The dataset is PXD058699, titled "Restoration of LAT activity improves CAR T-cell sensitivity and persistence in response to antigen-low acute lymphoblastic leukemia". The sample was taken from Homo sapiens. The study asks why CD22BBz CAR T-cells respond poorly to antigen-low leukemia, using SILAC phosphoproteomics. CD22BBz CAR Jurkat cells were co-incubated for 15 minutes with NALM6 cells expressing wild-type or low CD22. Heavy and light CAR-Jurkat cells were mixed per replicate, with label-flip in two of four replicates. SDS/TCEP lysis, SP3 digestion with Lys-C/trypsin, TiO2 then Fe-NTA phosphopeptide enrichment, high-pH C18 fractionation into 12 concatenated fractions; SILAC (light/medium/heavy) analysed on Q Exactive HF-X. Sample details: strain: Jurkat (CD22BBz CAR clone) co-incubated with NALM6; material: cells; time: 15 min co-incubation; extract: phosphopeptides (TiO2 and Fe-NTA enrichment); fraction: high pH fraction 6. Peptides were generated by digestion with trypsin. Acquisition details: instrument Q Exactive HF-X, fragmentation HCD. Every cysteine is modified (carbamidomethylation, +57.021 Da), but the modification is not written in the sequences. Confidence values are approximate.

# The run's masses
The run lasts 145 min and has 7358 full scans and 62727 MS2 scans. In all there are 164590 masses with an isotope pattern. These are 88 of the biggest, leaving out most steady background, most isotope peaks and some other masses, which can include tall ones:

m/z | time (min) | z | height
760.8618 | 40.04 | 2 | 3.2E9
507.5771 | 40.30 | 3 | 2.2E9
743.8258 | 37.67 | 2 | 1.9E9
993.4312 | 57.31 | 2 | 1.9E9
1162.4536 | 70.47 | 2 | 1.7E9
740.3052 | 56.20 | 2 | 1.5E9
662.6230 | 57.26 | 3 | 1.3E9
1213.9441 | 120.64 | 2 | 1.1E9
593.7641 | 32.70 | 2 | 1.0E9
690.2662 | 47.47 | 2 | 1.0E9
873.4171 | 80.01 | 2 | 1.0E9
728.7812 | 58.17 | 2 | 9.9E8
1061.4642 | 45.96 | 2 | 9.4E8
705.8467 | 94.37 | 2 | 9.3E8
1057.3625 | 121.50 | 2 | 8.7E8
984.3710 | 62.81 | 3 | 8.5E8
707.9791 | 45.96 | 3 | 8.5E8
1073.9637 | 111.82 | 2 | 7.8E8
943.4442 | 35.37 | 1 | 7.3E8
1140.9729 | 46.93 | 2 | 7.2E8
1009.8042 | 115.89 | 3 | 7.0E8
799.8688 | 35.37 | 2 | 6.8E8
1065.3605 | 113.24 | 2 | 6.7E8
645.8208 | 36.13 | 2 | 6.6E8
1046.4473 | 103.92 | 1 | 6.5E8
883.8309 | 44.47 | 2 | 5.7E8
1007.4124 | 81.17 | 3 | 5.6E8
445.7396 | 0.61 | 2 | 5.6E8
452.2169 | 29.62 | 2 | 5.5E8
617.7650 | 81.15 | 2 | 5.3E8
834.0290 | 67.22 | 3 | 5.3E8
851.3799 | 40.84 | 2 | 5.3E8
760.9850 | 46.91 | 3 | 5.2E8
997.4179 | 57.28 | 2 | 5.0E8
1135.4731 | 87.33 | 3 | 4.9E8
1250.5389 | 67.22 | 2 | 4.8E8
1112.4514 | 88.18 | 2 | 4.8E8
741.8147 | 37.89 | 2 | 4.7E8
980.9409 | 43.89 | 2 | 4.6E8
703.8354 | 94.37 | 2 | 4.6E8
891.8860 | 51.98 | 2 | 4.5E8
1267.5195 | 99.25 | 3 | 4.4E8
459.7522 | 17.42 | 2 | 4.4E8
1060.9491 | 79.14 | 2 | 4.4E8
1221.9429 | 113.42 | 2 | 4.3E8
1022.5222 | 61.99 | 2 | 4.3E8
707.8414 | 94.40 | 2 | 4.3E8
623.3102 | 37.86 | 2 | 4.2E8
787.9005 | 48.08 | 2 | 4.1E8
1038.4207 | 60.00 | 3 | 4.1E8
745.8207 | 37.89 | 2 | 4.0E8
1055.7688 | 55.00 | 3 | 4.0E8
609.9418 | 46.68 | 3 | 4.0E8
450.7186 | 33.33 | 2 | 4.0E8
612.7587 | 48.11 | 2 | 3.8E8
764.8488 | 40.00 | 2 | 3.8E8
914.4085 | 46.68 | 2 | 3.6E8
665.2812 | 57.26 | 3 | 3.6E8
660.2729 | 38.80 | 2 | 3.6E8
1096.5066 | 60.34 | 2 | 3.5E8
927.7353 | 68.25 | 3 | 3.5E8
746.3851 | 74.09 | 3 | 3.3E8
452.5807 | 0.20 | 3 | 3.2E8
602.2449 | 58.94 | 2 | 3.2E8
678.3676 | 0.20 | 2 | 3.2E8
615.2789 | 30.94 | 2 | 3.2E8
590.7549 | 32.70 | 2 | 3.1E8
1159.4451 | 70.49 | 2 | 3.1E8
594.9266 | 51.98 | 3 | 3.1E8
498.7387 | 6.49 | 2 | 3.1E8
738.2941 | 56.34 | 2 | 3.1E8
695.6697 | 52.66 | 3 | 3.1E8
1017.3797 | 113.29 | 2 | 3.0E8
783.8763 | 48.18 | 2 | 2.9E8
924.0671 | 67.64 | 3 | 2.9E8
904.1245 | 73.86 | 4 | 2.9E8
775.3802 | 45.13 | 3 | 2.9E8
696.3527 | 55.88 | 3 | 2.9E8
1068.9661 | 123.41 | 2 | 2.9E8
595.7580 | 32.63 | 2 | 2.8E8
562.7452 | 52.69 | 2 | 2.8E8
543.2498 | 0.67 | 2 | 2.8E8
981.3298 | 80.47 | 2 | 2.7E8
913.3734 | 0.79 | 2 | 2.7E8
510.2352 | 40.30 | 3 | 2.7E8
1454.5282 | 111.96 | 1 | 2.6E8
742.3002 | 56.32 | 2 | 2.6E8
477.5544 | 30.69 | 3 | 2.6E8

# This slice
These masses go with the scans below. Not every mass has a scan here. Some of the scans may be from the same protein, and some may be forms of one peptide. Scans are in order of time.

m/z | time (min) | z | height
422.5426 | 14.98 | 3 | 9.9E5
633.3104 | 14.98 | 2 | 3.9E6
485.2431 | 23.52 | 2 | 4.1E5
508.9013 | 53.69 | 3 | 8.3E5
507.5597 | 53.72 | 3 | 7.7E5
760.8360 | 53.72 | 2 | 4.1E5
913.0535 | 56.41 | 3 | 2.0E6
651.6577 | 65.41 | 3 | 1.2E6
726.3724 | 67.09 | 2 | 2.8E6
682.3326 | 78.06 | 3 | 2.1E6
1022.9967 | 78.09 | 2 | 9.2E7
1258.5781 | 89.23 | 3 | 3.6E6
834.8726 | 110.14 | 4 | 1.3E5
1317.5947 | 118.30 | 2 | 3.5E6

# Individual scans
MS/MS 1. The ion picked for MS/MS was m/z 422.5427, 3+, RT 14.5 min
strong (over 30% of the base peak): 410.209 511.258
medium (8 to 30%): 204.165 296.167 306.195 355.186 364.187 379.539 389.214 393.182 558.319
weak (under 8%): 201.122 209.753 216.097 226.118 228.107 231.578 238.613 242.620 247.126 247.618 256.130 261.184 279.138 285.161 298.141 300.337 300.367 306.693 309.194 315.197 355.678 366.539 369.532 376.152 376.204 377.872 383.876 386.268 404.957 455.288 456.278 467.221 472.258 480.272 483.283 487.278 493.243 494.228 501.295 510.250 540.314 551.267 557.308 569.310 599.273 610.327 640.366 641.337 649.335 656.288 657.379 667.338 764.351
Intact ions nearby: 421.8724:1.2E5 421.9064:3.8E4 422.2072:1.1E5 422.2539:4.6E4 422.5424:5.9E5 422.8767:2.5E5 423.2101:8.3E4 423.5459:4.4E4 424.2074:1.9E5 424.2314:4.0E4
Labelled peaks:
int VT	201.122
b2	204.165
int TN	216.097
y4-H2O++	247.126
y4-NH3++	247.618
y4++	256.130
y2-NH3	279.138
y2	296.167
b4-H3PO4	386.268
y3-NH3	393.182
y3	410.209
b4-NH3	467.221
y4-H2O	493.243
y4-NH3	494.228
b5-H3PO4	501.295
y4	511.258
b6-H3PO4	558.319
b5	599.273
y5	610.327
y6-H2O	649.335
b6	656.288
b7-H3PO4	657.379
y6	667.338
y7-H2O	764.351
Assignment: AK(+4)S(ph)LDGVTNDR(+6)
Confidence: very high, 99%
Other possibilities: none
From: 7-dehydrocholesterol reductase (DHCR7, Q9UBM7)

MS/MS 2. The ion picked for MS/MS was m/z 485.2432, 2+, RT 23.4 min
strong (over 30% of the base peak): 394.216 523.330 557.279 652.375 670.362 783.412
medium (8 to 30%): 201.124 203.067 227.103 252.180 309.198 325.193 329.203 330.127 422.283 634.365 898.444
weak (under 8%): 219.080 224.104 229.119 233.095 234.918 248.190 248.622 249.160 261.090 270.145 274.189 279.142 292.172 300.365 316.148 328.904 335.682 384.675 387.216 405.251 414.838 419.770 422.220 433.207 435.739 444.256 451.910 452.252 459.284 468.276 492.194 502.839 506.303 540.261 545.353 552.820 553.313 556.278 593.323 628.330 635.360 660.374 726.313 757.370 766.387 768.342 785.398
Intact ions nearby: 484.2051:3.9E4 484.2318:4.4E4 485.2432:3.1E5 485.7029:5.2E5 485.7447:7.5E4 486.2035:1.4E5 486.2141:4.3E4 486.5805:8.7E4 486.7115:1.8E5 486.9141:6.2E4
Labelled peaks:
y2-NH3	292.172
y2	309.198
y3-NH3	405.251
y3	422.283
y4-NH3	506.303
y4	523.330
y5-H2O	634.365
y5	652.375
y6-NH3	766.387
y6	783.412
y7	898.444
Assignment: ADMETLQR(+6)
Confidence: very high, 99%
Other possibilities: none
From: Threonine--tRNA ligase 1, cytoplasmic (TARS1, P26639)

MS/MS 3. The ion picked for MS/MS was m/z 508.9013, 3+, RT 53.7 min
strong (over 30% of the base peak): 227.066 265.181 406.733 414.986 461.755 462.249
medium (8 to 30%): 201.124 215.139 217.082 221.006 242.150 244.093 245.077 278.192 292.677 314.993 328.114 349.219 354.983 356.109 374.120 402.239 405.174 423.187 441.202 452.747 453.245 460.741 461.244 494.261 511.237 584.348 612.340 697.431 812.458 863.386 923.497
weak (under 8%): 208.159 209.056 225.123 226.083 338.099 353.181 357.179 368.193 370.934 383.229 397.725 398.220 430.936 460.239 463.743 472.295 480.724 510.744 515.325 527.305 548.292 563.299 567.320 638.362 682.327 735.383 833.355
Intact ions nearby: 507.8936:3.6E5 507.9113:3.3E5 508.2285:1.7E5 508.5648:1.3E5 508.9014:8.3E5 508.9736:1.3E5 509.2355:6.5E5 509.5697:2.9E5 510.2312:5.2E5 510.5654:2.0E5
Labelled peaks:
y2	208.159
a2	217.082
b2-H2O	227.066
b2	245.077
y3	265.181
y6-H3PO4++	292.677
y7-H3PO4++	349.219
b3-H2O	356.109
int IQD	357.179
b3	374.120
y4	402.239
y8-H3PO4++	406.733
y9-H2O++	510.744
y9-NH3++	511.237
y5	515.325
y10-H3PO4++	527.305
y6-H3PO4	584.348
y6	682.327
y7-H3PO4	697.431
y8-H3PO4	812.458
Assignment: EDEIQDIS(ph)LHGGK(+4)
Confidence: very high, 99%
Other possibilities: none
From: Pericentrin (PCNT, O95613)

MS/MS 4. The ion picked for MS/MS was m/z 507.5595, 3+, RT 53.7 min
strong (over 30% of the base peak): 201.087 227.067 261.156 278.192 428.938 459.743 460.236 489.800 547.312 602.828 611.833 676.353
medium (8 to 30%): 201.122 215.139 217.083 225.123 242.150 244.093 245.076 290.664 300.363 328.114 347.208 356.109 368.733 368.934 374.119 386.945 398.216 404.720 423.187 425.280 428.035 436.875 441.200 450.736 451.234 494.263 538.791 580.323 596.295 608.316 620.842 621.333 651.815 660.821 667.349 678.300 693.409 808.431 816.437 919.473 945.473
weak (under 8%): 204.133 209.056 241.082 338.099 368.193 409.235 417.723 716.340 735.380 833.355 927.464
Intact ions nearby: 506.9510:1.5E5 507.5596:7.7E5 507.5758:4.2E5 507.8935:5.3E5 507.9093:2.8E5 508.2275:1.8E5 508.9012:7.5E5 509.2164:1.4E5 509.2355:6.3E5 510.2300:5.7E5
Relative to scan 3, the neutral mass is about 4.03 Da lighter. Recurring here: scan 3's b2 and b3. Moved by the same mass: that scan's y2 to 204.133, y3 to 261.156, y4 to 398.216, y6 to 678.300.
Labelled peaks:
y2	204.133
a2	217.083
b2-H2O	227.067
b2	245.076
y3	261.156
y6-H3PO4++	290.664
y7-H3PO4++	347.208
b3-H2O	356.109
b3	374.119
y4	398.216
y8-H3PO4++	404.720
y5-NH3	494.263
y6-H3PO4	580.323
y6	678.300
y7-H3PO4	693.409
y8-H3PO4	808.431
Assignment: EDEIQDIS(ph)LHGGK
Confidence: very high, 99%
Other possibilities: none
From: Pericentrin (PCNT, O95613)

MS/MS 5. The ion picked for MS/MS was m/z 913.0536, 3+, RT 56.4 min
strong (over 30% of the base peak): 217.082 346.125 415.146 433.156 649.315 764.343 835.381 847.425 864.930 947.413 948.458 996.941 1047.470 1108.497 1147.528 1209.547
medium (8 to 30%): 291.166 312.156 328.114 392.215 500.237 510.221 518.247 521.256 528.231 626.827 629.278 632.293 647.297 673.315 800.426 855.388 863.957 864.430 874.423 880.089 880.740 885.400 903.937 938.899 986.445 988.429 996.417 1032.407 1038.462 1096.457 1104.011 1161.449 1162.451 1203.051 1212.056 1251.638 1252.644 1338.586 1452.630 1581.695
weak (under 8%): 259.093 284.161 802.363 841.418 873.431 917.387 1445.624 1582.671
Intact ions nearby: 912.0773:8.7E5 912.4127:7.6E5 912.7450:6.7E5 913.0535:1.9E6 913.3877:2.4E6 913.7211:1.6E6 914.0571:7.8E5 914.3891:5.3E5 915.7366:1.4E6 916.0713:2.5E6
Labelled peaks:
b2	217.082
int EE	259.093
y3	291.166
b3-H2O	328.114
b3	346.125
y4	392.215
b4-H2O	415.146
b4	433.156
y5	521.256
b5-H2O	528.231
b6-H2O	629.278
y6-NH3	632.293
y6	649.315
y7	764.343
y8	835.381
y15++	855.388
y17-H3PO4++	947.413
y9	948.458
y18-H3PO4++	996.941
y19-H3PO4++	1047.470
y19++	1096.457
y20-H3PO4++	1104.011
y10	1108.497
y21-H3PO4++	1147.528
y11	1209.547
y22-H3PO4++	1212.056
y12	1338.586
y13	1452.630
Assignment: SEESITVS(ph)DKENETCLADQETGSK
Confidence: very high, 99%
Other possibilities: none
From: Zinc finger protein 280D (ZNF280D, Q6N043)

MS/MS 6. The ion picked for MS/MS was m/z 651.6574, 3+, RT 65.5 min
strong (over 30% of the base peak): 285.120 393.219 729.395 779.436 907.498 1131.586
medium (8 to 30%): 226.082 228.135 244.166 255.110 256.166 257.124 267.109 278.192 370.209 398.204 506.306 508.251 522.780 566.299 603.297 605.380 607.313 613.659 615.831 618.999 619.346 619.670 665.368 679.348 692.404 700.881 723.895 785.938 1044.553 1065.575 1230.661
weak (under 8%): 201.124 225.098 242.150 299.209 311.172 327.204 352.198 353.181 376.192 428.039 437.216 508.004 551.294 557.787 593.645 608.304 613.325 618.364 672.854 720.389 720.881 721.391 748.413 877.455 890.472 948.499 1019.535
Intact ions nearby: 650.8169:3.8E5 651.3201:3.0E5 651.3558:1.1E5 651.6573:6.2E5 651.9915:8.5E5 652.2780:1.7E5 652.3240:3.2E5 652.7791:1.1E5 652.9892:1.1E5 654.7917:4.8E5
Labelled peaks:
int SH	225.098
int GAV	228.135
int QI	242.150
b3-H3PO4	285.120
int GAVV	327.204
int QIGA	370.209
y3-NH3	376.192
y3	393.219
b4-H3PO4	398.204
y4	506.306
y9++	522.780
y10-NH3++	557.787
y10++	566.299
y11-NH3++	607.313
y11++	615.831
parent-H3PO4+++	618.999
y12++	665.368
y6	692.404
y13++	700.881
y14-H2O++	720.389
y14-NH3++	720.881
y14++	729.395
y7	779.436
y15++	785.938
y8-NH3	890.472
y8	907.498
b10-H3PO4	948.499
y9	1044.553
y10	1131.586
y11	1230.661
Assignment: SS(ph)QIGAVVSHQSSVIPDR(+6)
Confidence: low, 55%
Other possibilities: S(ph)SQIGAVVSHQSSVIPDR(+6), low, 40%
The site of the modification is ambiguous.
From: Pyridoxine-5'-phosphate oxidase (PNPO, Q9NVS9)

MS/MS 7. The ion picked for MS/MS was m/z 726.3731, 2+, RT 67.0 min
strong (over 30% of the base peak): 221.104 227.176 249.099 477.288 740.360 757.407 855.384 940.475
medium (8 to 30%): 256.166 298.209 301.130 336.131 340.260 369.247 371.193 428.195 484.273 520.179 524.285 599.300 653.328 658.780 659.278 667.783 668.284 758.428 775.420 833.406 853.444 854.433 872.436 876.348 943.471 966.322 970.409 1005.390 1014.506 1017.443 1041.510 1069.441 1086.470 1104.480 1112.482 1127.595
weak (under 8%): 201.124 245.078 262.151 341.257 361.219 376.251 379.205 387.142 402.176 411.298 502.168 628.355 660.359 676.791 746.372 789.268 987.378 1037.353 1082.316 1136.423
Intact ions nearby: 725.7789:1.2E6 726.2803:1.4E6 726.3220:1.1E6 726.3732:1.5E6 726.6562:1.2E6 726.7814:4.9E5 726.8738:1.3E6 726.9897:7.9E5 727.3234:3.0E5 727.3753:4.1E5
Labelled peaks:
b2	227.176
int LAA	256.166
b3	340.260
int LAAD	371.193
y8-H3PO4++	379.205
b4	411.298
y8++	428.195
y4	477.288
y7-H3PO4	660.359
y8-H3PO4	757.407
y8	855.384
y9-H3PO4	872.436
y10-H3PO4	943.471
y9	970.409
y11-H3PO4	1014.506
y11	1112.482
y12-H3PO4	1127.595
Assignment: LLLAADPGGS(ph)PAQR(+6)
Confidence: very high, 99%
Other possibilities: none
From: Alpha-tubulin N-acetyltransferase 1 (ATAT1, Q5SQI0)

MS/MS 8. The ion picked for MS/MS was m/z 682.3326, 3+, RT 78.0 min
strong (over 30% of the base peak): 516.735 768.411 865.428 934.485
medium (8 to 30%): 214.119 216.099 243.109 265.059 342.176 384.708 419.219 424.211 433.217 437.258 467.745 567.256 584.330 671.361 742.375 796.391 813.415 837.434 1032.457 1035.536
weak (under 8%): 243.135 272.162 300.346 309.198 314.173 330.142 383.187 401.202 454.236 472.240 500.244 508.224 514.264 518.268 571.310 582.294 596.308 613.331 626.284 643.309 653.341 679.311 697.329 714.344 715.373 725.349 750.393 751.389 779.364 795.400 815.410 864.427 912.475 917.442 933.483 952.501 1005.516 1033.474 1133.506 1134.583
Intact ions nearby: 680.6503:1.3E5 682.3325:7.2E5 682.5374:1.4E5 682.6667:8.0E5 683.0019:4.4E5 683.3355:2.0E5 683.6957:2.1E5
Labelled peaks:
b2	214.119
int QS	216.099
int NQ	243.109
int LE	243.135
int PS(ph)	265.059
int SAL	272.162
y2	309.198
int ALE	314.173
int NQS	330.142
b3	342.176
y6++	384.708
int SALE	401.202
y7-H3PO4++	419.219
y3	437.258
y8-H3PO4++	467.745
b5	500.244
y8-NH3++	508.224
y8++	516.735
y9-H3PO4++	518.268
y9++	567.256
y4	584.330
b6-NH3	596.308
b6	613.331
y11-H2O++	643.309
y5-H2O	653.341
y5	671.361
b7-NH3	725.349
b7	742.375
y6-H2O	750.393
y6-NH3	751.389
y6	768.411
b8-H2O	795.400
b8-NH3	796.391
b8	813.415
y7-H3PO4	837.434
b9	912.475
y8-H3PO4	934.485
y8	1032.457
y9-H3PO4	1035.536
y9	1133.506
y10-H3PO4	1134.583
Assignment: VNQSALEAVTPS(ph)PSFQQR(+6)
Confidence: very high, 99%
Other possibilities: none
From: DCC-interacting protein 13-alpha (APPL1, Q9UKG1)

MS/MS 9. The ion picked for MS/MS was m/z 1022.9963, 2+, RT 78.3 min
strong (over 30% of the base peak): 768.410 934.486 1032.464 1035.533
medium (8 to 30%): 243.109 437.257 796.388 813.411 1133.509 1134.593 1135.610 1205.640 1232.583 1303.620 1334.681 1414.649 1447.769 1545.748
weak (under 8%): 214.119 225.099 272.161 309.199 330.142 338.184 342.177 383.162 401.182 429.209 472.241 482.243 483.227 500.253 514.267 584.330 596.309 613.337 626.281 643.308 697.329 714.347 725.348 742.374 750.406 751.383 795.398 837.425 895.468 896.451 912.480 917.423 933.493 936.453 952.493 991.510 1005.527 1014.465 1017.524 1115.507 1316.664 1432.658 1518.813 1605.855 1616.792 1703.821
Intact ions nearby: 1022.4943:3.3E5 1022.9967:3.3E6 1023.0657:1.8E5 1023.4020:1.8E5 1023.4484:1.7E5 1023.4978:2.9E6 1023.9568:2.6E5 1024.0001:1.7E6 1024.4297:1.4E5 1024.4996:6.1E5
The same neutral mass as scan 8, in a different charge state and at about the same time. Shared peaks include scan 8's b8, b9, y2, y3, y4, y6, y8 and y9.
Labelled peaks:
b2	214.119
int NQ	243.109
int SAL	272.161
y2	309.199
int NQS	330.142
b3	342.177
int NQSA	401.182
b4	429.209
y3	437.257
b5-H2O	482.243
b5-NH3	483.227
b5	500.253
y4	584.330
b6-NH3	596.309
b6	613.337
y11-H2O++	643.308
b7-NH3	725.348
b7	742.374
y6-H2O	750.406
y6-NH3	751.383
y6	768.410
b8-H2O	795.398
b8-NH3	796.388
b8	813.411
y7-H3PO4	837.425
b9	912.480
y8-H3PO4	934.486
y8	1032.464
y9-H3PO4	1035.533
y9-H2O	1115.507
y9	1133.509
y10-H3PO4	1134.593
y11-H3PO4	1205.640
y10	1232.583
y11	1303.620
y12-H3PO4	1334.681
y12-H2O	1414.649
y12	1432.658
y13-H3PO4	1447.769
y14-H3PO4	1518.813
y13	1545.748
y15-H3PO4	1605.855
y14	1616.792
y15	1703.821
Assignment: VNQSALEAVTPS(ph)PSFQQR(+6)
Confidence: very high, 98%
Other possibilities: none
From: DCC-interacting protein 13-alpha (APPL1, Q9UKG1)

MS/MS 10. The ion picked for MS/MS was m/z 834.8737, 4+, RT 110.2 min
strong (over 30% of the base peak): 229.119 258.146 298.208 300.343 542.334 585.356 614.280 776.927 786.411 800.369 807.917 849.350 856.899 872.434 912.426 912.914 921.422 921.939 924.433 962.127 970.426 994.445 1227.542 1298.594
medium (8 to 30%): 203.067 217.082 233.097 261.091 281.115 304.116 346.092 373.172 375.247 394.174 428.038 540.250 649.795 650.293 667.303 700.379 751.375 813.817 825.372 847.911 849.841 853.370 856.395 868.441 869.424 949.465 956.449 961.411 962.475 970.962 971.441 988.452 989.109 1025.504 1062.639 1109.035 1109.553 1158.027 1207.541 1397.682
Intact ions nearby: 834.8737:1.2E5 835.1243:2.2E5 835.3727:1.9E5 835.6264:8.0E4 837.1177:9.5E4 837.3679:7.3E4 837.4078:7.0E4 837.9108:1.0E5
Labelled peaks:
int DS	203.067
int ID	229.119
b3	258.146
y2	298.208
int TSD	304.116
b4	373.172
y5	585.356
b12++	614.280
b13++	649.795
b13++ isotope	650.293
y6	700.379
y14-H3PO4++	800.369
y13++	813.817
b8	825.372
y14++	849.350
y15-H3PO4++	856.899
y16-H3PO4++	921.422
b9	924.433
y16-H2O++	961.411
y16++	970.426
y17-H3PO4++	970.962
b10	1025.504
y21-H3PO4++	1158.027
y22-H3PO4++	1207.541
b12	1227.542
b13	1298.594
b14	1397.682
Assignment: SGIDSLDHVTSDAVELANR(+6)SDNS(ph)S(ph)DSSLFK(+4)
Confidence: very low, 35%
Other possibilities: SGIDSLDHVTSDAVELANR(+6)S(ph)DNSS(ph)DSSLFK(+4), very low, 25%; SGIDSLDHVTSDAVELANR(+6)S(ph)DNS(ph)SDSSLFK(+4), very low, 25%
The site of the modification is ambiguous.
From: TATA box-binding protein-associated factor RNA polymerase I subunit D (TAF1D, Q9H5J8)

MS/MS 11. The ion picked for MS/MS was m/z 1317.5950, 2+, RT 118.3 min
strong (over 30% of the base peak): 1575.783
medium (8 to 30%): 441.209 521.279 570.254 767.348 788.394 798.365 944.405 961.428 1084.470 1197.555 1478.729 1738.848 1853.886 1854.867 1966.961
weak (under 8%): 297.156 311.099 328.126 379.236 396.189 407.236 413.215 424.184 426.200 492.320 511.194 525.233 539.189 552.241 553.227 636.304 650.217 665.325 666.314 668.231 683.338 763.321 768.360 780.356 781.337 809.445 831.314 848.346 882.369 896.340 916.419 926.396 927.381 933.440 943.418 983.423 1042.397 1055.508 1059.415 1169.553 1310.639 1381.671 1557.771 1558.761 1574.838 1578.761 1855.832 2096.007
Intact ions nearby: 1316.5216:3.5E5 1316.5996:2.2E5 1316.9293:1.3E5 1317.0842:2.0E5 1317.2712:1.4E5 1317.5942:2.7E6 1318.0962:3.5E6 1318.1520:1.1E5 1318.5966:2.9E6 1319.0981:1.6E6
Labelled peaks:
b4-H3PO4	328.126
int PPAL	379.236
y3	407.236
b5-H3PO4	441.209
int PPALL	492.320
a5	511.194
y4	521.279
b5	539.189
b6-H3PO4	570.254
y5	636.304
b6-H2O	650.217
b6	668.231
b7-H3PO4	683.338
y6	767.348
y14++	788.394
b8-H3PO4	798.365
y7	882.369
b8	896.340
b9-H3PO4	961.428
y8	983.423
b9	1059.415
y9	1084.470
y10	1197.555
y11	1310.639
y12	1381.671
y13	1478.729
y14-H2O	1557.771
y14-NH3	1558.761
y14	1575.783
y15	1738.848
y16	1853.886
y17	1966.961
y18	2096.007
Assignment: S(ph)GSNLELDYPPALLTTDMDNPER(+6)
Confidence: low, 50%
Other possibilities: SGS(ph)NLELDYPPALLTTDMDNPER(+6), low, 50%
The site of the modification is ambiguous.
From: Serine/threonine-protein kinase LMTK2 (LMTK2, Q8IWU2)

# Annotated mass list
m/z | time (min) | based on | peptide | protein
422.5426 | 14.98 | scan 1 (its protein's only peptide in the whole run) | AK(+4)S(ph)LDGVTNDR(+6) | DHCR7 (rests on one peptide)
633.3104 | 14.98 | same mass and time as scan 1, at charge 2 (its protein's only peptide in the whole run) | AK(+4)S(ph)LDGVTNDR(+6) | DHCR7 (rests on one peptide)
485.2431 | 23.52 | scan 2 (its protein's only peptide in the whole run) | ADMETLQR(+6) | TARS1 (rests on one peptide)
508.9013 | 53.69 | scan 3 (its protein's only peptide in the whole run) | EDEIQDIS(ph)LHGGK(+4) | PCNT (rests on one peptide)
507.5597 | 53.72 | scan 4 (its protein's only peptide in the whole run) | EDEIQDIS(ph)LHGGK | PCNT (rests on one peptide)
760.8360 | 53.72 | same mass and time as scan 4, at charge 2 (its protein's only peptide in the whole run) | EDEIQDIS(ph)LHGGK | PCNT (rests on one peptide)
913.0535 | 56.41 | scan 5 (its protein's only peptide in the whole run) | SEESITVS(ph)DKENETCLADQETGSK | ZNF280D (rests on one peptide)
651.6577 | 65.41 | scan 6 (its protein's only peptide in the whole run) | SS(ph)QIGAVVSHQSSVIPDR(+6) (site uncertain) | PNPO (rests on one peptide)
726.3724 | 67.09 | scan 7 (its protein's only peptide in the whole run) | LLLAADPGGS(ph)PAQR(+6) | ATAT1 (rests on one peptide)
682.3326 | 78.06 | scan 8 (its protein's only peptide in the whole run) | VNQSALEAVTPS(ph)PSFQQR(+6) | APPL1 (rests on one peptide)
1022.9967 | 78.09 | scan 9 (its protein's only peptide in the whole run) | VNQSALEAVTPS(ph)PSFQQR(+6) | APPL1 (rests on one peptide)
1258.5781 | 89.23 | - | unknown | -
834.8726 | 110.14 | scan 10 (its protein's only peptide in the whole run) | SGIDSLDHVTSDAVELANR(+6)SDNS(ph)S(ph)DSSLFK(+4) (site uncertain) | TAF1D (rests on one peptide)
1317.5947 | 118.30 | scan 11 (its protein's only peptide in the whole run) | S(ph)GSNLELDYPPALLTTDMDNPER(+6) (site uncertain) | LMTK2 (rests on one peptide)